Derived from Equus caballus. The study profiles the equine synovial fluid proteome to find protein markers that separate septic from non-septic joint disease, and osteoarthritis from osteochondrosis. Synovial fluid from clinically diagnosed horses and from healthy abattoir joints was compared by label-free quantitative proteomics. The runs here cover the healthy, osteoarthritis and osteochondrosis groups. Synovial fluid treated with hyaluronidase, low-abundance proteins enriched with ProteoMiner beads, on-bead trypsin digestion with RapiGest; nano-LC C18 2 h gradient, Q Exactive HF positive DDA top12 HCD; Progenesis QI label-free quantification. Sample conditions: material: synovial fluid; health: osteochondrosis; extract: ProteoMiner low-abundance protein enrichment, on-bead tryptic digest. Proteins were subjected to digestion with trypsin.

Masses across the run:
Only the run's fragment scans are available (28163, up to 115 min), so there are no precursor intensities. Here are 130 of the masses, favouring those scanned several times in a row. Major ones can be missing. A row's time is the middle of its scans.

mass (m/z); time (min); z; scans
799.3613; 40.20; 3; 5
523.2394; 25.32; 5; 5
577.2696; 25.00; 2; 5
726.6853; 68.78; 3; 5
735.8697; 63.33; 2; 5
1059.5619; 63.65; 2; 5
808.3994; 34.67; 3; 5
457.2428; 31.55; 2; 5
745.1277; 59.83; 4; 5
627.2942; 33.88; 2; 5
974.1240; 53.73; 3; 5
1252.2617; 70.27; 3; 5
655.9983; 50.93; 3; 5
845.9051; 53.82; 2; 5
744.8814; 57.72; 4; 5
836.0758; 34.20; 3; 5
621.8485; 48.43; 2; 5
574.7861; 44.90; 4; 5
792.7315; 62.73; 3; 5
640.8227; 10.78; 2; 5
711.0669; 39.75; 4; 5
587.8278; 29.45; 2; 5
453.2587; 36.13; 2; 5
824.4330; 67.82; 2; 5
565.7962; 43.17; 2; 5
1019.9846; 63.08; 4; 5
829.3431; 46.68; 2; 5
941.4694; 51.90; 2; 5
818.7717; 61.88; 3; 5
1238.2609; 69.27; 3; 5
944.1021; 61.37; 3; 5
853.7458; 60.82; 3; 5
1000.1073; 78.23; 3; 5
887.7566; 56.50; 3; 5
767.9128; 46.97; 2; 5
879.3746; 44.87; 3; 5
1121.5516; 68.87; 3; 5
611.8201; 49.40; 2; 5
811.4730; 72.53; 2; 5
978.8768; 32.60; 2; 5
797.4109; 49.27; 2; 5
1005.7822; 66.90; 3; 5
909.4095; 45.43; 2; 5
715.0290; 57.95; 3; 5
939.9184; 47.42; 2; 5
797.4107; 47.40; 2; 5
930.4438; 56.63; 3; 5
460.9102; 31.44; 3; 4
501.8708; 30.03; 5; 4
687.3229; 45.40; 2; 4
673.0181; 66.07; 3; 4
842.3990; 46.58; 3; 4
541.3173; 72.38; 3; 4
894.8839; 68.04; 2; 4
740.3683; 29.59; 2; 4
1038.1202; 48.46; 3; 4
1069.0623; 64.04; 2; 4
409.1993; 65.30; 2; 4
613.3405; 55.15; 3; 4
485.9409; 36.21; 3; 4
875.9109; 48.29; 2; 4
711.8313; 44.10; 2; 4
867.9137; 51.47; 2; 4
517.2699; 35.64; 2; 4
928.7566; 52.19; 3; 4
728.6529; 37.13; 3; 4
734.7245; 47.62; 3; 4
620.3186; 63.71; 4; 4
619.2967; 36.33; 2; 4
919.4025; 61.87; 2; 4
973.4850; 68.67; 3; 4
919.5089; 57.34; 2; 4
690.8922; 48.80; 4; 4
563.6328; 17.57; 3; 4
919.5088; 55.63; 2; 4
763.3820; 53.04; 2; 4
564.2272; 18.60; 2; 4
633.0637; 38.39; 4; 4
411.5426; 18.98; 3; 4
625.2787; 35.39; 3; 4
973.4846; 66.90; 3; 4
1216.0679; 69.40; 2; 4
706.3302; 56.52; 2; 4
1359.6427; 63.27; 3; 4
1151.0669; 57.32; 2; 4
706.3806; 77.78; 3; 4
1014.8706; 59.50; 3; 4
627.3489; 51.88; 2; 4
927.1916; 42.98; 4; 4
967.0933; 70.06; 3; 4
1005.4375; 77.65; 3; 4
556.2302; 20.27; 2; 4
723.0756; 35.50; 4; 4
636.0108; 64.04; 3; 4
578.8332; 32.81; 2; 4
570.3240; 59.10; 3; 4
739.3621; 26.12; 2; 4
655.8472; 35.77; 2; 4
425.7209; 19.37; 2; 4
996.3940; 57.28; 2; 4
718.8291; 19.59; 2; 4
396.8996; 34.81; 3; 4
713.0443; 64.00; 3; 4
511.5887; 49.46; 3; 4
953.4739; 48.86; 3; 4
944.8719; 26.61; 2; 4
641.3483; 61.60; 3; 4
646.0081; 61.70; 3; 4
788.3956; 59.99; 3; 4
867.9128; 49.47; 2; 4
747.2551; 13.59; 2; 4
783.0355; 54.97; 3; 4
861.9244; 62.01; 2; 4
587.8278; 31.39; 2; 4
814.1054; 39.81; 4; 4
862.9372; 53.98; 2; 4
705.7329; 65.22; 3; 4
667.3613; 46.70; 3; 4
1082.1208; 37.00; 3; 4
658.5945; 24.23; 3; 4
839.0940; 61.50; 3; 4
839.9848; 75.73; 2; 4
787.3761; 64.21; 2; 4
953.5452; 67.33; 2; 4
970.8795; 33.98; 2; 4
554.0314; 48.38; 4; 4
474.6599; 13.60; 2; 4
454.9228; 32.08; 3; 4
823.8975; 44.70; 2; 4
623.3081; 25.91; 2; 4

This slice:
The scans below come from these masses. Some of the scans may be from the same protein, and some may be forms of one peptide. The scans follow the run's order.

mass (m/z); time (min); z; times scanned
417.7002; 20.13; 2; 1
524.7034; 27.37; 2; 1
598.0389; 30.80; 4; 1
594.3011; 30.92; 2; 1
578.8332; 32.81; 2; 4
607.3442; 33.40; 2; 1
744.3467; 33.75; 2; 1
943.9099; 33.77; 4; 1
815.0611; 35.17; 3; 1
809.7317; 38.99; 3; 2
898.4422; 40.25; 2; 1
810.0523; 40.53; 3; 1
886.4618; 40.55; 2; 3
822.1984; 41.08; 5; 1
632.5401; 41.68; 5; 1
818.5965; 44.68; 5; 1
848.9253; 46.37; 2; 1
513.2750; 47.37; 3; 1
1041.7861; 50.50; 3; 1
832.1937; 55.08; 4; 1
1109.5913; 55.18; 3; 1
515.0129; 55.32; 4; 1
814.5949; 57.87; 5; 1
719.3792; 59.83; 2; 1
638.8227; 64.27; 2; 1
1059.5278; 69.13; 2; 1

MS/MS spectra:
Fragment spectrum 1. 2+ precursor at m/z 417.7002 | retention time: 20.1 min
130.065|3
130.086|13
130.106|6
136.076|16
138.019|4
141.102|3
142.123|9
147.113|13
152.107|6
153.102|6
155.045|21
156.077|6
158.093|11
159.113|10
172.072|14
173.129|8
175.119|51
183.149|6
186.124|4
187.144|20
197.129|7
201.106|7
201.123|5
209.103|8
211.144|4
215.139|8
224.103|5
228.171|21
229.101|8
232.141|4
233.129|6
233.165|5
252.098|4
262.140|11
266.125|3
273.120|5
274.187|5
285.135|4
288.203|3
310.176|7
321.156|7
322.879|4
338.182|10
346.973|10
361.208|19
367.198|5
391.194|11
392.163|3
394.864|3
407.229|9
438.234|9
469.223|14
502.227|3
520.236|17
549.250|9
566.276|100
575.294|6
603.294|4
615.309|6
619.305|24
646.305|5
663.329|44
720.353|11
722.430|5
Best candidate: GNPPMYR, almost certain, 99%
From: Complement C5 (C5, A0A9L0RMF3)
Peak assignments:
imm(Y): 136.076
b(2)-NH3: 155.045
y(1)-NH3: 158.093
b(2): 172.072
y(1): 175.119
int(PM-CO): 201.106
int(PM): 229.101
b(3)-NH3: 252.098
y(2)-NH3: 321.156
y(2): 338.182
int(PMY): 392.163
y(3): 469.223
y(4)-NH3: 549.250
y(4): 566.276
y(5)-NH3: 646.305
y(5): 663.329

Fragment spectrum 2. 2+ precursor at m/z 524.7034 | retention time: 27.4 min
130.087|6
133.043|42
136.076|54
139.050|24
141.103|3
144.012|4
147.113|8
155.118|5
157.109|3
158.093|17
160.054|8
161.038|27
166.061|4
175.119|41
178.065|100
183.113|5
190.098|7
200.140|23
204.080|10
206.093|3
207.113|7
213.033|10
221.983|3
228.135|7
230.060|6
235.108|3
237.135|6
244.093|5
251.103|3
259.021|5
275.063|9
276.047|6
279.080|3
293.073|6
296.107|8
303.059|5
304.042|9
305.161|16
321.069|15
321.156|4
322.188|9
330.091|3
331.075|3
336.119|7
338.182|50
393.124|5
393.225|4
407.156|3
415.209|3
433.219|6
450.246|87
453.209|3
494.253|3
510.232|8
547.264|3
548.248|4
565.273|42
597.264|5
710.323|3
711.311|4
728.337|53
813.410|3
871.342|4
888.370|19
Best candidate: C(cam)C(cam)YDGAFR, almost certain, 99%
From: Complement C5 (C5, A0A9L0RMF3)
Peak assignments:
a(1): 133.043
imm(Y): 136.076
y(1)-H2O: 157.109
y(1)-NH3: 158.093
y(1): 175.119
int(DGA): 244.093
a(2): 293.073
b(2)-H2O: 303.059
y(2)-NH3: 305.161
b(2): 321.069
y(2): 322.188
int(YDG): 336.119
y(3): 393.225
int(YDGA): 407.156
y(4)-NH3: 433.219
y(4): 450.246
y(5)-H2O: 547.264
y(5)-NH3: 548.248
y(5): 565.273
y(6)-H2O: 710.323
y(6)-NH3: 711.311
y(6): 728.337
y(7)-NH3: 871.342
y(7): 888.370

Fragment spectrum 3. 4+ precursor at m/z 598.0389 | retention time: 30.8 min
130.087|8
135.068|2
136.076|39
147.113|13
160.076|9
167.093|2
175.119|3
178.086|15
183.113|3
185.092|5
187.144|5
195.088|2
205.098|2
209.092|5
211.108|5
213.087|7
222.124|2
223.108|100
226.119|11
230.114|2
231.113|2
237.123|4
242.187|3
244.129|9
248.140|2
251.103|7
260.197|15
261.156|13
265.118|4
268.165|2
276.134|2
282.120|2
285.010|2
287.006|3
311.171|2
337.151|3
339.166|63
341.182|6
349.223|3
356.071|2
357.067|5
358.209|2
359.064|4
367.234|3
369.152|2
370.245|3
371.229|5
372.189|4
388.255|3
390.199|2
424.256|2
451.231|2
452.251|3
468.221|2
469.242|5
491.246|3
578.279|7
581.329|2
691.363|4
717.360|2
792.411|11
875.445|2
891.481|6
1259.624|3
Best candidate: SYPDKQFTYSSGHVTLSTENK, almost certain, 99%
From: Complement C5 (C5, A0A9L0RMF3)
Peak assignments:
y(1)-NH3: 130.087
imm(Y): 136.076
y(1): 147.113
int(GH-CO): 167.093
int(PD-CO): 185.092
int(GH): 195.088
int(PD): 213.087
a(2): 223.108
y(4)-H2O 2+: 237.123
y(2)-NH3: 244.129
int(QF-CO): 248.140
b(2): 251.103
y(2): 261.156
int(TY): 265.118
int(QF): 276.134
int(SGH): 282.120
int(PDK): 341.182
int(SSGH): 369.152
y(3)-H2O: 372.189
y(3): 390.199
int(PDKQ): 469.242
y(4): 491.246
y(5): 578.279
y(6): 691.363
int(PDKQFT): 717.360
y(7): 792.411
y(8): 891.481
y(12): 1259.624

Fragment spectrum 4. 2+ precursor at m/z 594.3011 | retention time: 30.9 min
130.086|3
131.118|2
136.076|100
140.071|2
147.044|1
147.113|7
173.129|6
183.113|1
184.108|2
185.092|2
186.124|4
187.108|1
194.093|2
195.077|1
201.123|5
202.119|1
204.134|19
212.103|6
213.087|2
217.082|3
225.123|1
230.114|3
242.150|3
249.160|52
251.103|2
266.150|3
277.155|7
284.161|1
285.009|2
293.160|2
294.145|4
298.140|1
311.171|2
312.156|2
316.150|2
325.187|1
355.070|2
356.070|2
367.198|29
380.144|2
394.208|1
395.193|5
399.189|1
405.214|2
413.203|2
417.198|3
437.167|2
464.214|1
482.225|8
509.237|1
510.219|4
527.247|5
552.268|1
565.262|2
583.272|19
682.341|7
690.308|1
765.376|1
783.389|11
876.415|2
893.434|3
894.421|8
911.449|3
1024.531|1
Best candidate: YLQTVTDYGK, almost certain, 99%
From: Apolipoprotein A-II (APOA2, P83704)
Peak assignments:
y(1)-NH3: 130.086
imm(Y): 136.076
y(1): 147.113
int(TV-CO): 173.129
int(TV-H2O): 183.113
y(2)-H2O: 186.124
y(2)-NH3: 187.108
int(TV): 201.123
int(QT-CO): 202.119
y(2): 204.134
int(QT-H2O): 212.103
int(TD): 217.082
int(QT): 230.114
int(LQ): 242.150
a(2): 249.160
b(2): 277.155
int(VTD-H2O): 298.140
int(VTD): 316.150
y(3): 367.198
int(TDY): 380.144
b(3): 405.214
int(TVTD): 417.198
int(TDYG): 437.167
y(4)-H2O: 464.214
y(4): 482.225
y(5)-H2O: 565.262
y(5): 583.272
y(6): 682.341
y(7)-H2O: 765.376
y(7): 783.389
y(8)-H2O: 893.434
y(8)-NH3: 894.421
y(8): 911.449
y(9): 1024.531

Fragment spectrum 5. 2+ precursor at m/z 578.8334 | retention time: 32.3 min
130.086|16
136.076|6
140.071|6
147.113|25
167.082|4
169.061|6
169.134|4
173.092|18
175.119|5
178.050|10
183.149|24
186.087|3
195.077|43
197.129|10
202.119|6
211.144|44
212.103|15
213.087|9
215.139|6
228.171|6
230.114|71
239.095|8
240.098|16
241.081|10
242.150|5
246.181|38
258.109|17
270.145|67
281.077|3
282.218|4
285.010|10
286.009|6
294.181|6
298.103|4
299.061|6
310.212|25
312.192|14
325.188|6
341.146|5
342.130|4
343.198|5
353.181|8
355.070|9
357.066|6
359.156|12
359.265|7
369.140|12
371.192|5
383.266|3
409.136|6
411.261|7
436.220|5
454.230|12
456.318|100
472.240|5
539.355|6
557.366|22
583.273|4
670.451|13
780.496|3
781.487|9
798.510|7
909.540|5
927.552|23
Best candidate: TQEQLTPLVK, almost certain, 99%
From: Apolipoprotein A-II (APOA2, P83704)
Peak assignments:
y(1)-NH3: 130.086
y(1): 147.113
int(PL-CO): 183.149
int(LT-H2O): 197.129
a(2): 202.119
int(PL): 211.144
b(2)-H2O: 212.103
b(2)-NH3: 213.087
int(LT): 215.139
y(2)-H2O: 228.171
b(2): 230.114
int(QE-H2O): 240.098
int(QL): 242.150
y(2): 246.181
int(QE): 258.109
int(LTP-H2O): 294.181
int(PLV): 310.212
int(LTP): 312.192
int(QLT-H2O): 325.188
b(3)-H2O: 341.146
b(3)-NH3: 342.130
int(QLT): 343.198
int(EQL-H2O): 353.181
b(3): 359.156
y(3): 359.265
int(EQL): 371.192
int(TPLV): 411.261
y(4): 456.318
int(EQLT): 472.240
y(5)-H2O: 539.355
y(5): 557.366
b(5)-NH3: 583.273
y(6): 670.451
y(7)-H2O: 780.496
y(7)-NH3: 781.487
y(7): 798.510
y(8)-H2O: 909.540
y(8): 927.552

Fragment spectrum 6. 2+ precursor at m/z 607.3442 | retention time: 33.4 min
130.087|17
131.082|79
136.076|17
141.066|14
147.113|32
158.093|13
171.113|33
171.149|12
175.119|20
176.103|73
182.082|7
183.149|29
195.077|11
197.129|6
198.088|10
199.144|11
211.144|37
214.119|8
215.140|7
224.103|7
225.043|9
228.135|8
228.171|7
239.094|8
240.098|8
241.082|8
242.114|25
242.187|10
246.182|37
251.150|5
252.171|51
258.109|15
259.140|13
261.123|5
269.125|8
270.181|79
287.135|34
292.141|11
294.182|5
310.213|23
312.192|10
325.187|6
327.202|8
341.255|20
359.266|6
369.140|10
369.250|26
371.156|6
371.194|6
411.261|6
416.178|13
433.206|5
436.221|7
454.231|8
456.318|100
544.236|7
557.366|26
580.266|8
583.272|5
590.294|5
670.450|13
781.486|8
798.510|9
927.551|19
Against scan 5, this peptide measures about 57.02 Da heavier. The peaks in common include that scan's y(1), y(2), y(3), y(4), y(5), y(6), y(7) and y(8). Moved by the same mass: that scan's b(2) to 287.135, b(3) to 416.178.
Best candidate: (cam)-TQEQLTPLVK, more likely than not, 75%
From: Apolipoprotein A-II (APOA2, P83704), if the peptide is right
Peak assignments:
y(1)-NH3: 130.087
a(1): 131.082
y(1): 147.113
int(PL-CO): 183.149
int(LT-H2O): 197.129
int(PL): 211.144
int(LT): 215.140
y(2)-H2O: 228.171
int(QE-H2O): 240.098
y(2): 246.182
int(QE): 258.109
a(2): 259.140
b(2)-H2O: 269.125
y(5)-H2O 2+: 270.181
b(2): 287.135
int(LTP-H2O): 294.182
int(PLV): 310.213
int(LTP): 312.192
y(3)-H2O: 341.255
y(3): 359.266
int(EQL): 371.194
int(TPLV): 411.261
b(3): 416.178
y(4): 456.318
b(4): 544.236
y(5): 557.366
y(6): 670.450
y(7)-NH3: 781.486
y(7): 798.510
y(8): 927.551

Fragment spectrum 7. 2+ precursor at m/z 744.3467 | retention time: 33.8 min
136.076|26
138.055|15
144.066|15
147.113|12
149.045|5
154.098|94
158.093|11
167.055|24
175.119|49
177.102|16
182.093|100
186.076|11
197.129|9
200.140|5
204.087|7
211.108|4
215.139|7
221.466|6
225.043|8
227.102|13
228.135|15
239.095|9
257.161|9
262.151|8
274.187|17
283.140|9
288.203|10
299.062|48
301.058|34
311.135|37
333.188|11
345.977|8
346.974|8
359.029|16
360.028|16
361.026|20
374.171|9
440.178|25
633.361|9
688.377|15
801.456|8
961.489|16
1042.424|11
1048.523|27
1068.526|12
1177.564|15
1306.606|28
Best candidate: QAE(-h2o)ESC(cam)LQNLASR, less likely, 30%
From: Apolipoprotein A-II (APOA2, P83704), if the peptide is right
Peak assignments:
y(1)-NH3: 158.093
y(1): 175.119
b(2)-H2O: 182.093
y(2): 262.151
a(3): 283.140
b(3): 311.135
y(3): 333.188
b(4): 440.178
y(6): 688.377
y(7): 801.456
y(8): 961.489
b(9): 1042.424
y(9): 1048.523
y(10): 1177.564

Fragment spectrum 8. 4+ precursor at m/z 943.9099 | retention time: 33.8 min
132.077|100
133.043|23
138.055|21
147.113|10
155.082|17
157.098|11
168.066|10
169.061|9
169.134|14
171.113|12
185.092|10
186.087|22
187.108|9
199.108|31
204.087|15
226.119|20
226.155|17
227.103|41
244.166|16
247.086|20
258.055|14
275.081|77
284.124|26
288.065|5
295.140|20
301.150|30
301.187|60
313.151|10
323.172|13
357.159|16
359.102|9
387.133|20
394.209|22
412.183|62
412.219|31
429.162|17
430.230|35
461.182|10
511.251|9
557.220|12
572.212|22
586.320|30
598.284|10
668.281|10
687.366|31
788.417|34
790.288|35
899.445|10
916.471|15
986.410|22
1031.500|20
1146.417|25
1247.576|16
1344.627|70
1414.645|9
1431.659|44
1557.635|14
Best candidate: NC(cam)PGASVPKDEC(cam)C(cam)PVC(cam)PEGQVSPTDDQTTGVEGPK, highly likely, 90%
From: Collagen type I alpha 1 chain (COL1A1, A0A9L0RB71)
Peak assignments:
imm(C(cam)): 133.043
y(1): 147.113
int(PG): 155.082
int(GV): 157.098
int(PT-CO): 171.113
int(SP): 185.092
int(GQ): 186.087
int(SV): 187.108
int(PT): 199.108
int(PGA): 226.119
y(2)-H2O: 226.155
int(PE): 227.103
y(2): 244.166
a(2): 247.086
b(2)-NH3: 258.055
b(2): 275.081
int(PEG): 284.124
y(3): 301.187
int(PGAS): 313.151
int(C(cam)PV): 357.159
int(C(cam)PE): 387.133
int(PEGQ): 412.183
y(4)-H2O: 412.219
int(PTDD): 429.162
y(4): 430.230
int(PEGQV): 511.251
int(PTDDQ): 557.220
y(6): 586.320
int(PEGQVS): 598.284
b(7)-H2O: 668.281
y(7): 687.366
y(8): 788.417
int(PKDEC(cam)C(cam)): 790.288
y(9)-NH3: 899.445
y(9): 916.471
y(10): 1031.500
y(12): 1247.576
y(13): 1344.627
y(14)-NH3: 1414.645
y(14): 1431.659

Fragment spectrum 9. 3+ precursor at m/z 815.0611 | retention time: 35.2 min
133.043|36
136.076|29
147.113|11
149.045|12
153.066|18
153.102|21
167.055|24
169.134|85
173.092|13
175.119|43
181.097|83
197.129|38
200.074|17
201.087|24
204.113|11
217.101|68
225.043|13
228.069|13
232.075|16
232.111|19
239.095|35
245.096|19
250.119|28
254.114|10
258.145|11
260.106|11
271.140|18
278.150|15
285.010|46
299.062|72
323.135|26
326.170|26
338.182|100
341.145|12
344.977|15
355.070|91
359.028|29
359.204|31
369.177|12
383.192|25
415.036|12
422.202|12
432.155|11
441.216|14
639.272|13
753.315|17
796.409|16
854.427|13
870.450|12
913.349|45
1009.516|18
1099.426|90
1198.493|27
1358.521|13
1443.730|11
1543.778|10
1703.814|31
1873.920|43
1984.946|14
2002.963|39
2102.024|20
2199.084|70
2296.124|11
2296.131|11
Best candidate: M(ox)PPVEGIC(cam)TSESLGVGPGGSRPSR, highly likely, 90%
From: Complement C5 (C5, A0A9L0RMF3)
Peak assignments:
imm(C(cam)): 133.043
y(1): 175.119
b(2)-CH4SO: 181.097
a(2): 217.101
b(2): 245.096
int(SLG): 258.145
b(3)-CH4SO: 278.150
int(PVE): 326.170
y(3): 359.204
int(PVEG): 383.192
b(4): 441.216
y(8)-NH3: 796.409
y(9): 870.450
y(11)-NH3: 1009.516
y(16): 1543.778
y(17): 1703.814
y(19): 1873.920
y(20)-H2O: 1984.946
y(20): 2002.963
y(21): 2102.024
y(22): 2199.084
y(23): 2296.131

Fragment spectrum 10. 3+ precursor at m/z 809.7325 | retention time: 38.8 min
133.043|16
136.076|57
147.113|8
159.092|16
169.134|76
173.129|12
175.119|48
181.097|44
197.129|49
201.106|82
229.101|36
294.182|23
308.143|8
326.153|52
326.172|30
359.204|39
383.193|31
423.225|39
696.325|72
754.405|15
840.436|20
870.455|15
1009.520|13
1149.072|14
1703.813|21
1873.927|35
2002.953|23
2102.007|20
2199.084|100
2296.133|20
Relative to scan 9, the neutral mass is about 15.99 Da lighter. Shared peaks include that scan's y(1), y(3), y(9), y(17), y(19), y(20), y(22) and y(23).
Best candidate: MPPVEGIC(cam)TSESLGVGPGGSRPSR, highly likely, 90%
From: Complement C5 (C5, A0A9L0RMF3)
Peak assignments:
imm(C(cam)): 133.043
int(PV-CO): 169.134
y(1): 175.119
int(PV): 197.129
a(2): 201.106
b(2): 229.101
int(PPV): 294.182
b(3)-H2O: 308.143
b(3): 326.153
int(PVE): 326.172
y(3): 359.204
int(PVEG): 383.193
int(PPVE): 423.225
y(9): 870.455
y(11)-NH3: 1009.520
y(17): 1703.813
y(19): 1873.927
y(20): 2002.953
y(22): 2199.084
y(23): 2296.133

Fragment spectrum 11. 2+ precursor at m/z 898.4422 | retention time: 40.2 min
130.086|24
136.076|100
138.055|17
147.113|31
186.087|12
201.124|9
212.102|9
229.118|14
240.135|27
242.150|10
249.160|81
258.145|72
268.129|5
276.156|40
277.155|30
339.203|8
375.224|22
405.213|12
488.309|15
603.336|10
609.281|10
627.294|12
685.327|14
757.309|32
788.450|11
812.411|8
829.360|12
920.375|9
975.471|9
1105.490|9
Against scan 4, this peptide measures about 608.28 Da heavier. The peaks in common include that scan's b(2), b(3) and y(1). Shifted by that mass: scan 4's y(2) to 812.411 (y(7) here), y(3) to 975.471 (y(8) here).
Best candidate: YLQTVTDYGKDLVEK and an aluminium ion in place of three protons (+23.958 Da), position not fixed by the fragments, highly likely, 90%
From: Apolipoprotein A-II (APOA2, P83704)
Peak assignments:
y(1)-NH3: 130.086
imm(Y): 136.076
y(1): 147.113
int(TV): 201.124
int(VE): 229.118
int(LQ): 242.150
a(2): 249.160
y(2)-H2O: 258.145
y(2): 276.156
b(2): 277.155
y(3): 375.224
b(3): 405.213
y(4): 488.309
y(5)-H2O: 609.281
y(5): 627.294
y(7): 812.411
y(8): 975.471

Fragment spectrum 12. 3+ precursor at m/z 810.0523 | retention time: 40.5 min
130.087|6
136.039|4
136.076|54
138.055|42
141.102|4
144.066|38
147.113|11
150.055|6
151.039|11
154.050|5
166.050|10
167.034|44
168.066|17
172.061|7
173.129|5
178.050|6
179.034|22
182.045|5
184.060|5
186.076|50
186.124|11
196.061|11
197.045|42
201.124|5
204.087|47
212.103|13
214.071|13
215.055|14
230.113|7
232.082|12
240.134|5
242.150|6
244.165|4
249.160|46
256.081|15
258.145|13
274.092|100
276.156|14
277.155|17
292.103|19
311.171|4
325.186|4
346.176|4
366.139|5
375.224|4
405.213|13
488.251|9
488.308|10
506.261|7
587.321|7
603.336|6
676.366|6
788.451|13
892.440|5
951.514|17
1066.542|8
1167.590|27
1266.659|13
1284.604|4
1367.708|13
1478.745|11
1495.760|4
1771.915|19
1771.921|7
Best candidate: YLQTVTDYGKDLVEK plus O-linked sugar of composition HexNAc1Hex1NeuAc1 (+656.228 Da), site not determined, highly likely, 90%
From: Apolipoprotein A-II (APOA2, P83704)
Peak assignments:
y(1)-NH3: 130.087
imm(Y): 136.076
HexNAc fragment: 138.055
HexNAc fragment: 144.066
y(1): 147.113
HexNAc-2H2O: 168.066
int(TV-CO): 173.129
HexNAc-H2O: 186.076
int(GK): 186.124
int(TV): 201.124
HexNAc: 204.087
int(QT-H2O): 212.103
int(QT): 230.113
int(LQ): 242.150
a(2): 249.160
y(2)-H2O: 258.145
NeuAc-H2O: 274.092
y(2): 276.156
b(2): 277.155
NeuAc: 292.103
HexHexNAc: 366.139
y(3): 375.224
b(3): 405.213
b(4)-H2O: 488.251
y(4): 488.308
b(4): 506.261
b(5)-H2O: 587.321
y(5): 603.336
y(7): 788.451
y(8): 951.514
y(9): 1066.542
y(10): 1167.590
y(11): 1266.659
b(11): 1284.604
y(12): 1367.708
b(13)-H2O: 1478.745
y(13): 1495.760
Y0: 1771.915

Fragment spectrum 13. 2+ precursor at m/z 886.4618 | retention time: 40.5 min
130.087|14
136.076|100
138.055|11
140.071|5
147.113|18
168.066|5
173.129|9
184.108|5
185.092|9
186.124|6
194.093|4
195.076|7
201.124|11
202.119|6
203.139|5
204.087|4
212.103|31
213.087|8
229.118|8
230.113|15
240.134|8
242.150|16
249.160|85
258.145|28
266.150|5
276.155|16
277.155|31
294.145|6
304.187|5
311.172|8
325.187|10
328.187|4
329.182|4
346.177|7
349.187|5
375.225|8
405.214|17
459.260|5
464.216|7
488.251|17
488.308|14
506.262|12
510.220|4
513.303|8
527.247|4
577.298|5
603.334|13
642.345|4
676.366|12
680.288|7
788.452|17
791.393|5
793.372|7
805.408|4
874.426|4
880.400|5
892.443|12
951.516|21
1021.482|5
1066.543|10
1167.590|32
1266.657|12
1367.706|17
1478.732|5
Compared with scan 11, this peptide measures about 23.96 Da lighter. Recurring here: scan 11's b(2), b(3), y(1), y(2), y(3) and y(4). Moved by the same mass: that scan's y(5) to 603.334, y(7) to 788.452, y(8) to 951.516.
Best candidate: YLQTVTDYGKDLVEK, almost certain, 99%
From: Apolipoprotein A-II (APOA2, P83704)
Peak assignments:
y(1)-NH3: 130.087
imm(Y): 136.076
y(1): 147.113
int(TV-CO): 173.129
int(GK): 186.124
int(TV): 201.124
int(QT-CO): 202.119
int(QT-H2O): 212.103
int(DL): 229.118
int(QT): 230.113
int(LQ): 242.150
a(2): 249.160
y(2)-H2O: 258.145
y(2): 276.155
b(2): 277.155
int(QTV-H2O): 311.172
int(DLV): 328.187
int(QTV): 329.182
int(YGK): 349.187
y(3): 375.225
b(3): 405.214
int(DYGK): 464.216
b(4)-H2O: 488.251
y(4): 488.308
b(4): 506.262
y(5): 603.334
y(7): 788.452
y(8): 951.516
y(9): 1066.543
y(10): 1167.590
y(11): 1266.657
y(12): 1367.706

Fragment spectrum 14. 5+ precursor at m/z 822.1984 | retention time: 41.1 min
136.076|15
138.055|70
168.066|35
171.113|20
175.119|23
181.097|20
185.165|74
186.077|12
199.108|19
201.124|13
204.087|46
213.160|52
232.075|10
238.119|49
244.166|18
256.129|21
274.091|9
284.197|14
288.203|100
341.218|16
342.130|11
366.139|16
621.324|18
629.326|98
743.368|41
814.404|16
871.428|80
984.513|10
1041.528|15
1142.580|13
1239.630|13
Best candidate: IVAC(cam)ASYKPDKEESSSGSSHAVM(ox)DISLPTGIGANPEDLR via the M+2 peak, more likely than not, 70% / IVAC(cam)ASYKP(ox)DKEESSSGSSHAVMDISLPTGIGANPEDLR via the M+2 peak, less likely, 10% / IVAC(cam)ASYKPDKEESSSGSSH(ox)AVMDISLPTGIGANPEDLR via the M+2 peak, less likely, 5%
Too few site-determining ions to place the modification firmly.
From: Complement C5 (C5, A0A9L0RMF3)
Peak assignments for the leading candidate:
imm(Y): 136.076
int(VA): 171.113
y(1): 175.119
int(PT-H2O): 181.097
a(2): 185.165
int(PT): 199.108
int(IS): 201.124
b(2): 213.160
int(AC(cam)): 232.075
int(PTG-H2O): 238.119
int(PTG): 256.129
b(3): 284.197
y(2): 288.203
int(PED): 342.130
y(5): 629.326
y(6): 743.368
y(7): 814.404
y(8): 871.428
y(9): 984.513
y(10): 1041.528
y(11): 1142.580
y(12): 1239.630

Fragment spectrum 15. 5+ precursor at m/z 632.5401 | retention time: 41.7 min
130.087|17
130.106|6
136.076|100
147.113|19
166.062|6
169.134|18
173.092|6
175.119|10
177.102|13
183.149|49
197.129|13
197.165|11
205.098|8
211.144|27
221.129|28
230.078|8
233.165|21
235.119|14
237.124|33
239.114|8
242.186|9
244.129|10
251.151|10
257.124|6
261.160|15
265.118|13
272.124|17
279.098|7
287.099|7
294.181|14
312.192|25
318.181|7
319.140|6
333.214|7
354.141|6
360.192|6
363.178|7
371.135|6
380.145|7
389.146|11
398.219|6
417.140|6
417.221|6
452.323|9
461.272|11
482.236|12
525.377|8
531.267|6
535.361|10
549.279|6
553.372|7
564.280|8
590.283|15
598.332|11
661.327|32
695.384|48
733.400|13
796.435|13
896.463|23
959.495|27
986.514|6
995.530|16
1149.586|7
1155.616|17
Best candidate: KIPITYDNGFLFIHTDKPVYTPHQSVK, highly likely, 90%
From: Complement C5 (C5, A0A9L0RMF3)
Peak assignments:
y(1)-NH3: 130.087
imm(Y): 136.076
y(1): 147.113
b(2): 242.186
int(DNG): 287.099
int(PIT-H2O): 294.181
int(PIT): 312.192
int(GFL): 318.181
int(NGF): 319.140
y(3): 333.214
int(HTD): 354.141
int(PVY): 360.192
int(PHQ): 363.178
int(TYD): 380.145
int(FIH): 398.219
b(4): 452.323
y(4): 461.272
int(HTDK): 482.236
a(5): 525.377
b(5)-H2O: 535.361
int(PHQSV): 549.279
b(5): 553.372
int(PITYD): 590.283
y(5): 598.332
y(6): 695.384
y(7): 796.435
y(8): 959.495
b(10): 1149.586
y(10): 1155.616

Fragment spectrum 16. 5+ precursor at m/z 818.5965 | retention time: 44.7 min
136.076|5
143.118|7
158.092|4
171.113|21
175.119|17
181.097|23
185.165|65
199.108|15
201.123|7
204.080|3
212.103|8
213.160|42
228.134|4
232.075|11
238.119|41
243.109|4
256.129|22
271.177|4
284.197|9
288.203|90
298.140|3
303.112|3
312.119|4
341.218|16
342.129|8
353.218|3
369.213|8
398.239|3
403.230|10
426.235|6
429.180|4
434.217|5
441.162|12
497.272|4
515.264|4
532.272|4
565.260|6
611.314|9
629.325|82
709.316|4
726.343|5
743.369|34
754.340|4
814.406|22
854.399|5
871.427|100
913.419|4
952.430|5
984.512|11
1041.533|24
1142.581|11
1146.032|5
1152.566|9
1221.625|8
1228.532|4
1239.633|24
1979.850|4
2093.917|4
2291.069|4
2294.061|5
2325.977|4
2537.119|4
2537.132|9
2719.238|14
Best candidate: IVAC(cam)ASYKPDKEESSSGSSHAVMDISLPTGIGANPEDLR, highly likely, 90%
From: Complement C5 (C5, A0A9L0RMF3)
Peak assignments:
imm(Y): 136.076
int(VA-CO): 143.118
y(1)-NH3: 158.092
int(VA): 171.113
y(1): 175.119
int(PT-H2O): 181.097
a(2): 185.165
int(PT): 199.108
int(IS): 201.123
int(AC(cam)-CO): 204.080
int(NP): 212.103
b(2): 213.160
int(GIG): 228.134
int(AC(cam)): 232.075
int(PTG-H2O): 238.119
int(GAN): 243.109
int(PTG): 256.129
y(2)-NH3: 271.177
b(3): 284.197
y(2): 288.203
int(AC(cam)A): 303.112
int(PED): 342.129
int(LPTG): 369.213
y(3): 403.230
int(PTGIG): 426.235
int(PTGIGA): 497.272
b(5): 515.264
y(4): 532.272
y(5)-H2O: 611.314
y(5): 629.325
y(6)-NH3: 726.343
y(6): 743.369
y(7): 814.406
y(8)-NH3: 854.399
y(8): 871.427
y(9): 984.512
y(10): 1041.533
y(11): 1142.581
b(22) 2+: 1146.032
y(12)-H2O: 1221.625
y(12): 1239.633
b(22): 2291.069
b(24): 2537.132
b(26)-H2O: 2719.238

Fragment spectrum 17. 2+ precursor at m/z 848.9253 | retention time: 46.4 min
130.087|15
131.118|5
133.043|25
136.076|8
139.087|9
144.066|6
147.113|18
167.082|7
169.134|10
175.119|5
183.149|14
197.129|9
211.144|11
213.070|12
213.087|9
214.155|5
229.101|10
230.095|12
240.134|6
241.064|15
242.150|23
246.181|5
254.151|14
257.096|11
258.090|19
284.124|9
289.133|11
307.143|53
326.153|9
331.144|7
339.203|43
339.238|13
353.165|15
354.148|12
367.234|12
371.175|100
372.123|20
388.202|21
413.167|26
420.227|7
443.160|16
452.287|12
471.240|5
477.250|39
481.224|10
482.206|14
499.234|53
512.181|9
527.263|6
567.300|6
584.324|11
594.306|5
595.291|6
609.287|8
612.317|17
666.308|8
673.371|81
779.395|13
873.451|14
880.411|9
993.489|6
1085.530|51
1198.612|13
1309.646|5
Best candidate: C(cam)PLQLPDAEPVGIC(cam)K, almost certain, 99%
From: Fetuin B (FETUB, F6RRV1)
Peak assignments:
y(1)-NH3: 130.087
a(1): 133.043
y(1): 147.113
int(PV-CO): 169.134
int(PL-CO): 183.149
int(PV): 197.129
int(PL): 211.144
int(PD): 213.087
int(LQ-CO): 214.155
a(2): 230.095
int(LQ): 242.150
int(PVG): 254.151
b(2): 258.090
int(PDA): 284.124
y(2)-H2O: 289.133
y(2): 307.143
int(GIC(cam)): 331.144
int(PLQ): 339.203
b(3)-H2O: 353.165
int(PVGI): 367.234
b(3): 371.175
int(PDAE): 413.167
y(3): 420.227
int(PLQL): 452.287
a(4): 471.240
y(4): 477.250
b(4)-H2O: 481.224
b(4)-NH3: 482.206
b(4): 499.234
int(PVGIC(cam)): 527.263
a(5): 584.324
b(5)-H2O: 594.306
b(5)-NH3: 595.291
int(PDAEPV): 609.287
b(5): 612.317
y(6): 673.371
y(8): 873.451
y(10): 1085.530
y(11): 1198.612
y(12)-NH3: 1309.646

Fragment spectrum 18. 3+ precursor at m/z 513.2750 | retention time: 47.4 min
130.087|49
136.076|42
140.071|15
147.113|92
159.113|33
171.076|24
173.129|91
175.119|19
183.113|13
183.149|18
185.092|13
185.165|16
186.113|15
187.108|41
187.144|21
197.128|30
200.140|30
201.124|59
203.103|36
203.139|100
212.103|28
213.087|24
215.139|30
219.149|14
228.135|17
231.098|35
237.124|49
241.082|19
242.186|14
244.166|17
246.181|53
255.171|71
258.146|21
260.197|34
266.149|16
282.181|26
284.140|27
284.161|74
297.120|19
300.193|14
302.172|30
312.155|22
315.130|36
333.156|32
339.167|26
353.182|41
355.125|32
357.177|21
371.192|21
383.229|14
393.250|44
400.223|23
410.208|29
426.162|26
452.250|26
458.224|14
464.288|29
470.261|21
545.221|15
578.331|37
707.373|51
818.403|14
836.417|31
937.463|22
Best candidate: VSITSITEENAFVK, almost certain, 99%
From: Complement C5 (C5, A0A9L0RMF3)
Peak assignments:
y(1)-NH3: 130.087
y(1): 147.113
a(2): 159.113
b(2): 187.108
y(3) 2+: 197.128
y(2): 246.181
b(3)-H2O: 282.181
int(SIT-H2O): 284.161
int(ENA-H2O): 297.120
b(3): 300.193
int(SIT): 302.172
int(ENA): 315.130
int(NAF): 333.156
b(4)-H2O: 383.229
y(3): 393.250
y(4): 464.288
b(5)-H2O: 470.261
y(5): 578.331
y(6): 707.373
y(7)-H2O: 818.403
y(7): 836.417
y(8): 937.463

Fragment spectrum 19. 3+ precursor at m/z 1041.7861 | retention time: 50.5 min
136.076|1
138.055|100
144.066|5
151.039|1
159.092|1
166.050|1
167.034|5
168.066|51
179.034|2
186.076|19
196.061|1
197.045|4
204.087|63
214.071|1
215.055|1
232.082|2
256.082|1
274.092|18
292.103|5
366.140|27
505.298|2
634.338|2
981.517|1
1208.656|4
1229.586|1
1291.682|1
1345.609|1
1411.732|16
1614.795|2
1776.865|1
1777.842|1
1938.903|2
Best candidate: IN(HexNAc4Hex5NeuAc1)FSLETSLGK via the M+1 peak, highly likely, 90%
From: Complement C5 (C5, A0A9L0RMF3)
Peak assignments:
HexNAc fragment: 138.055
HexNAc fragment: 144.066
HexNAc-2H2O: 168.066
HexNAc-H2O: 186.076
HexNAc: 204.087
NeuAc-H2O: 274.092
NeuAc: 292.103
HexHexNAc: 366.140
y(5): 505.298
y(6): 634.338
y(9): 981.517
Y0: 1208.656
Y1: 1411.732
Y2: 1614.795
Y3: 1776.865
Y4: 1938.903

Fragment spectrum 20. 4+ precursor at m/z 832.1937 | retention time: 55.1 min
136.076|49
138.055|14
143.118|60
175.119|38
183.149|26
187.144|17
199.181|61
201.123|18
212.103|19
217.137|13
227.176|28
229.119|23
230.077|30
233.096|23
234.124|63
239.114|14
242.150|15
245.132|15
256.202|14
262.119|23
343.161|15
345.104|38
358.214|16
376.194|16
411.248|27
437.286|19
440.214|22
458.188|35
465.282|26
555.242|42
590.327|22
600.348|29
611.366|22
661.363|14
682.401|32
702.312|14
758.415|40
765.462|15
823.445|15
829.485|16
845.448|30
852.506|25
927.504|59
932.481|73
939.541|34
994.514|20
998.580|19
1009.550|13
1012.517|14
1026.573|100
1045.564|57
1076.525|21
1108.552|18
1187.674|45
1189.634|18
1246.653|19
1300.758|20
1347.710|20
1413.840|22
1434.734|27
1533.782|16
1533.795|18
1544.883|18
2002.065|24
Best candidate: NFIGRPLEVPLNDDLVVSTGYSSGLATVHVR, highly likely, 90%
From: Complement C5 (C5, A0A9L0RMF3)
Peak assignments:
imm(Y): 136.076
y(1): 175.119
a(2): 234.124
int(GLA): 242.150
b(2): 262.119
int(LND): 343.161
int(NDD): 345.104
y(3): 411.248
int(PLND): 440.214
int(LNDD): 458.188
int(PLNDD): 555.242
y(5): 611.366
y(6): 682.401
y(8): 852.506
b(8): 927.504
y(9): 939.541
a(9): 998.580
b(9)-NH3: 1009.550
b(9): 1026.573
y(11): 1189.634
y(12): 1246.653
y(13): 1347.710
y(14): 1434.734
y(15): 1533.795

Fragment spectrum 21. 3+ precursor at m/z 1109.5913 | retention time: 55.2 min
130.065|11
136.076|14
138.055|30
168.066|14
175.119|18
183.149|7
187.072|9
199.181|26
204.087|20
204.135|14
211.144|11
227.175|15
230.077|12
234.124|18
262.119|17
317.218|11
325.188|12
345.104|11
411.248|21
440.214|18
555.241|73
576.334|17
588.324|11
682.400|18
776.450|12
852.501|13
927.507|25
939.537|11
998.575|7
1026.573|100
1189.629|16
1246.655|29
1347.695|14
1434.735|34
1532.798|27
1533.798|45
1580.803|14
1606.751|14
Best candidate: NFIGRPLEVPLNDDLVVSTGYSSGLATVHVR via the M+1 peak, almost certain, 98%
From: Complement C5 (C5, A0A9L0RMF3)
Peak assignments:
imm(Y): 136.076
y(1): 175.119
int(PL-CO): 183.149
int(PL): 211.144
int(ND): 230.077
a(2): 234.124
b(2): 262.119
int(PLN): 325.188
int(NDD): 345.104
y(3): 411.248
int(PLND): 440.214
int(PLNDD): 555.241
b(5): 588.324
y(6): 682.400
y(8): 852.501
b(8): 927.507
y(9): 939.537
a(9): 998.575
b(9): 1026.573
y(11): 1189.629
y(12): 1246.655
y(13): 1347.695
y(14): 1434.735
y(15): 1533.798
b(14): 1580.803

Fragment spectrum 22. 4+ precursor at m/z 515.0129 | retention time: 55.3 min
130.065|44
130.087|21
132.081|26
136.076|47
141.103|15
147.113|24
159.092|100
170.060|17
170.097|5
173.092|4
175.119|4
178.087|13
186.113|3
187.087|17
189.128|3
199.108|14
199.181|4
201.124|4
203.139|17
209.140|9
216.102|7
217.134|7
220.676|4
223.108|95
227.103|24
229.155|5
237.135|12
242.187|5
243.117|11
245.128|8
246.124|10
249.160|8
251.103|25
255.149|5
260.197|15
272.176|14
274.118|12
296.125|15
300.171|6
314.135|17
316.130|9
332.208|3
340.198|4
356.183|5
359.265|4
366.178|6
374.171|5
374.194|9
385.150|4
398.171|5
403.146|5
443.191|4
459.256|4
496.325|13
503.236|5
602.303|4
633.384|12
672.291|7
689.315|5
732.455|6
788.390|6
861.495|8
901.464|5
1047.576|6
Best candidate: SYFPESWLWEVHHVLK, almost certain, 99%
From: Complement C5 (C5, A0A9L0RMF3)
Peak assignments:
y(1)-NH3: 130.087
imm(Y): 136.076
y(1): 147.113
imm(W): 159.092
int(PE-CO): 199.108
int(VH-CO): 209.140
int(FP-CO): 217.134
a(2): 223.108
int(PE): 227.103
int(VH): 237.135
y(2)-H2O: 242.187
int(FP): 245.128
int(SW-CO): 246.124
b(2): 251.103
y(2): 260.197
int(WL-CO): 272.176
int(SW): 274.118
int(PES-H2O): 296.125
int(WL): 300.171
int(PES): 314.135
int(WE): 316.130
y(3): 359.265
int(EVH): 366.178
int(FPE): 374.171
int(VHH): 374.194
b(3): 398.171
y(4): 496.325
int(EVHH): 503.236
y(5): 633.384
y(6): 732.455
y(7): 861.495
y(8): 1047.576

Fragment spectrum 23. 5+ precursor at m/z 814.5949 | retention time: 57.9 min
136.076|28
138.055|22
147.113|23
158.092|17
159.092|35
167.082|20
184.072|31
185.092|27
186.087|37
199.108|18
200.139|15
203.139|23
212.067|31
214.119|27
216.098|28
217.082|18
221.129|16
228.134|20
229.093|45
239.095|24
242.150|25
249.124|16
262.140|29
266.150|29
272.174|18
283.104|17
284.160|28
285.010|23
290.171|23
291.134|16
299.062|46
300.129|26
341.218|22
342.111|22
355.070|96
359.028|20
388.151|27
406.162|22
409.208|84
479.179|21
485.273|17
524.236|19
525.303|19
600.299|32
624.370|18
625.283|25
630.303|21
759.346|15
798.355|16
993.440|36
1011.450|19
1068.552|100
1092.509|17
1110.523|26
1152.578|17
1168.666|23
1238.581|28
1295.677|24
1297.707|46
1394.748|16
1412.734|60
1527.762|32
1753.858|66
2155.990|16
Best candidate: NNADVFHLAGLTFLTNANADDTPEN(deam)DEPC(cam)KEILRPR, more likely than not, 75%
From: Complement C5 (C5, A0A9L0RMF3), if the peptide is right
Peak assignments:
y(1)-NH3: 158.092
b(2)-NH3: 212.067
b(2): 229.093
int(LAG): 242.150
y(2): 272.174
b(3)-NH3: 283.104
b(3): 300.129
b(7): 798.355
b(11): 1152.578
y(9): 1168.666
y(10): 1297.707
y(11): 1412.734
y(12): 1527.762
y(14): 1753.858
y(18): 2155.990

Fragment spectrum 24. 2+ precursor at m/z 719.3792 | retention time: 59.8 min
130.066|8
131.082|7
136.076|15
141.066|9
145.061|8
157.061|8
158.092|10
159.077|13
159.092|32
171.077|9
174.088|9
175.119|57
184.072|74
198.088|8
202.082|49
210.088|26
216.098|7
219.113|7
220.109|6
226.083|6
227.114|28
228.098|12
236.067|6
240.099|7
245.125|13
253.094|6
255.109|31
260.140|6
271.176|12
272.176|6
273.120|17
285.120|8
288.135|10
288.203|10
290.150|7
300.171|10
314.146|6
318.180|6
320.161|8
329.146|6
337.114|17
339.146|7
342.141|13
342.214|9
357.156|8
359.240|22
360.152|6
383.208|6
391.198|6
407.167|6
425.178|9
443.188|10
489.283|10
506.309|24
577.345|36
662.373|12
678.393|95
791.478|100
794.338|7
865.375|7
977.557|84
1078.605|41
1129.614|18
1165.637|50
Best candidate: GGSASTWLTAFALR, almost certain, 99%
From: Complement C5 (C5, A0A9L0RMF3)
Peak assignments:
int(SA-CO): 131.082
int(SA-H2O): 141.066
int(GS): 145.061
y(1)-NH3: 158.092
int(SA): 159.077
imm(W): 159.092
a(3): 174.088
y(1): 175.119
b(3)-H2O: 184.072
int(GSA-H2O): 198.088
b(3): 202.082
int(GSA): 216.098
int(AF): 219.113
a(4): 245.125
b(4)-H2O: 255.109
int(TW-CO): 260.140
y(2)-NH3: 271.176
int(WL-CO): 272.176
b(4): 273.120
int(TW): 288.135
y(2): 288.203
int(AFA): 290.150
int(WL): 300.171
int(TAF): 320.161
b(5)-H2O: 342.141
y(3)-NH3: 342.214
y(3): 359.240
b(5): 360.152
int(TAFA): 391.198
b(6)-H2O: 443.188
y(8) 2+: 489.283
y(4): 506.309
y(5): 577.345
y(6): 678.393
y(7): 791.478
y(8): 977.557
y(9): 1078.605
y(10): 1165.637

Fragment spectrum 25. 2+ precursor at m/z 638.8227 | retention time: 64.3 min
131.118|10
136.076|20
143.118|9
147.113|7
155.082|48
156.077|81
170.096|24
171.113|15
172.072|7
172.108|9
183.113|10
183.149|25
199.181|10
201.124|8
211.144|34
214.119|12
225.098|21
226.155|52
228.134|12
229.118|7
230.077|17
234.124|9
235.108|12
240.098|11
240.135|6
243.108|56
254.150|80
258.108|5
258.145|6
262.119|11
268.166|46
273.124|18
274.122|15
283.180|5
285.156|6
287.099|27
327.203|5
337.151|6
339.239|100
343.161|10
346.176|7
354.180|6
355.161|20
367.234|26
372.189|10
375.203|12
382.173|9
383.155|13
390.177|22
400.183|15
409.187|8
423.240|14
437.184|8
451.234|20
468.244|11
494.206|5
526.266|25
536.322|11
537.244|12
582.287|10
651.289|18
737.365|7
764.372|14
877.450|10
Best candidate: IGNDLLNFFSH, almost certain, 99%
From: Apolipoprotein A-II (APOA2, P83704)
Peak assignments:
a(2): 143.118
y(1): 156.077
b(2): 171.113
y(2)-H2O: 225.098
y(2): 243.108
b(3): 285.156
int(GND): 287.099
int(NDL): 343.161
a(4): 372.189
int(LNF): 375.203
b(4)-H2O: 382.173
b(4)-NH3: 383.155
y(3): 390.177
b(4): 400.183
int(NFF): 409.187
y(4): 537.244
y(5): 651.289
y(6): 764.372
y(7): 877.450

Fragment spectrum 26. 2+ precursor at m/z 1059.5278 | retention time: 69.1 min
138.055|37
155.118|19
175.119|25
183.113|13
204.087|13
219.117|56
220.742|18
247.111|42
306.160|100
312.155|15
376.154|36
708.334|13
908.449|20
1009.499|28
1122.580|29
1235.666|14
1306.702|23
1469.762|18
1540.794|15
Best candidate: M(ox)VETTAYALLTSLSLSDMR, almost certain, 99%
From: Complement C5 (C5, A0A9L0RMF3)
Peak assignments:
y(1): 175.119
b(2)-CH4SO: 183.113
a(2): 219.117
b(2): 247.111
y(2): 306.160
b(3)-CH4SO: 312.155
b(3): 376.154
y(6): 708.334
y(8): 908.449
y(9): 1009.499
y(10): 1122.580
y(11): 1235.666
y(12): 1306.702
y(13): 1469.762
y(14): 1540.794

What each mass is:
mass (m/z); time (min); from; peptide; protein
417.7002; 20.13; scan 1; GNPPMYR; Complement C5 (A0A9L0RMF3)
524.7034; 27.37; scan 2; C(cam)C(cam)YDGAFR; Complement C5 (A0A9L0RMF3)
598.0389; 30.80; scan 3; SYPDKQFTYSSGHVTLSTENK; Complement C5 (A0A9L0RMF3)
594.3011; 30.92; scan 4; YLQTVTDYGK; APOA2
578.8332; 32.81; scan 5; TQEQLTPLVK; APOA2
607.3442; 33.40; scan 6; (cam)-TQEQLTPLVK (uncertain); APOA2, if the peptide is right
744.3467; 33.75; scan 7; QAE(-h2o)ESC(cam)LQNLASR (only a guess); APOA2, if the peptide is right
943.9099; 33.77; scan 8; NC(cam)PGASVPKDEC(cam)C(cam)PVC(cam)PEGQVSPTDDQTTGVEGPK; COL1A1
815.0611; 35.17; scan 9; M(ox)PPVEGIC(cam)TSESLGVGPGGSRPSR; Complement C5 (A0A9L0RMF3)
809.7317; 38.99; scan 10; MPPVEGIC(cam)TSESLGVGPGGSRPSR; Complement C5 (A0A9L0RMF3)
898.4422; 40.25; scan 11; YLQTVTDYGKDLVEK plus an aluminium ion in place of three protons (+23.958 Da), site not determined; APOA2
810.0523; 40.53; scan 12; YLQTVTDYGKDLVEK plus O-linked sugar of composition HexNAc1Hex1NeuAc1 (+656.228 Da), site not determined; APOA2
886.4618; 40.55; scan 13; YLQTVTDYGKDLVEK; APOA2
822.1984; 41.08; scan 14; IVAC(cam)ASYKPDKEESSSGSSHAVM(ox)DISLPTGIGANPEDLR via the M+2 peak (site uncertain); Complement C5 (A0A9L0RMF3)
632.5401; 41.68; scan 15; KIPITYDNGFLFIHTDKPVYTPHQSVK; Complement C5 (A0A9L0RMF3)
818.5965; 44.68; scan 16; IVAC(cam)ASYKPDKEESSSGSSHAVMDISLPTGIGANPEDLR; Complement C5 (A0A9L0RMF3)
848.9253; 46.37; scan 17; C(cam)PLQLPDAEPVGIC(cam)K; FETUB
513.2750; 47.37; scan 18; VSITSITEENAFVK; Complement C5 (A0A9L0RMF3)
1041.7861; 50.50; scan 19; IN(HexNAc4Hex5NeuAc1)FSLETSLGK via the M+1 peak; Complement C5 (A0A9L0RMF3)
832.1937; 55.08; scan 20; NFIGRPLEVPLNDDLVVSTGYSSGLATVHVR; Complement C5 (A0A9L0RMF3)
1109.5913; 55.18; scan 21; NFIGRPLEVPLNDDLVVSTGYSSGLATVHVR via the M+1 peak; Complement C5 (A0A9L0RMF3)
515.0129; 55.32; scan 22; SYFPESWLWEVHHVLK; Complement C5 (A0A9L0RMF3)
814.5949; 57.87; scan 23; NNADVFHLAGLTFLTNANADDTPEN(deam)DEPC(cam)KEILRPR (uncertain); Complement C5 (A0A9L0RMF3), if the peptide is right
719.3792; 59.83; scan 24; GGSASTWLTAFALR; Complement C5 (A0A9L0RMF3)
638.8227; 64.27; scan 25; IGNDLLNFFSH; APOA2
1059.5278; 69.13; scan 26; M(ox)VETTAYALLTSLSLSDMR; Complement C5 (A0A9L0RMF3)

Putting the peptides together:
- Scans 1, 2, 3, 9, 10, 14, 15, 16, 18, 19, 20, 21, 22, 24 and 26: 12 peptides of Complement C5 (C5, A0A9L0RMF3). These scans cover residues 58-78, 116-142, 698-705, 767-782, 859-882, 910-920, 1071-1084, 1220-1226, 1247-1265, 1332-1362, 1402-1440 and 1563-1576 of its 1679 residues. Scan 23 may belong here too.
- Scans 4, 5, 11, 12, 13 and 25: 4 peptides of Apolipoprotein A-II (APOA2, P83704). These scans cover residues 14-28, 45-54 and 56-66 of its 76 residues. Scans 6 and 7 may belong here too.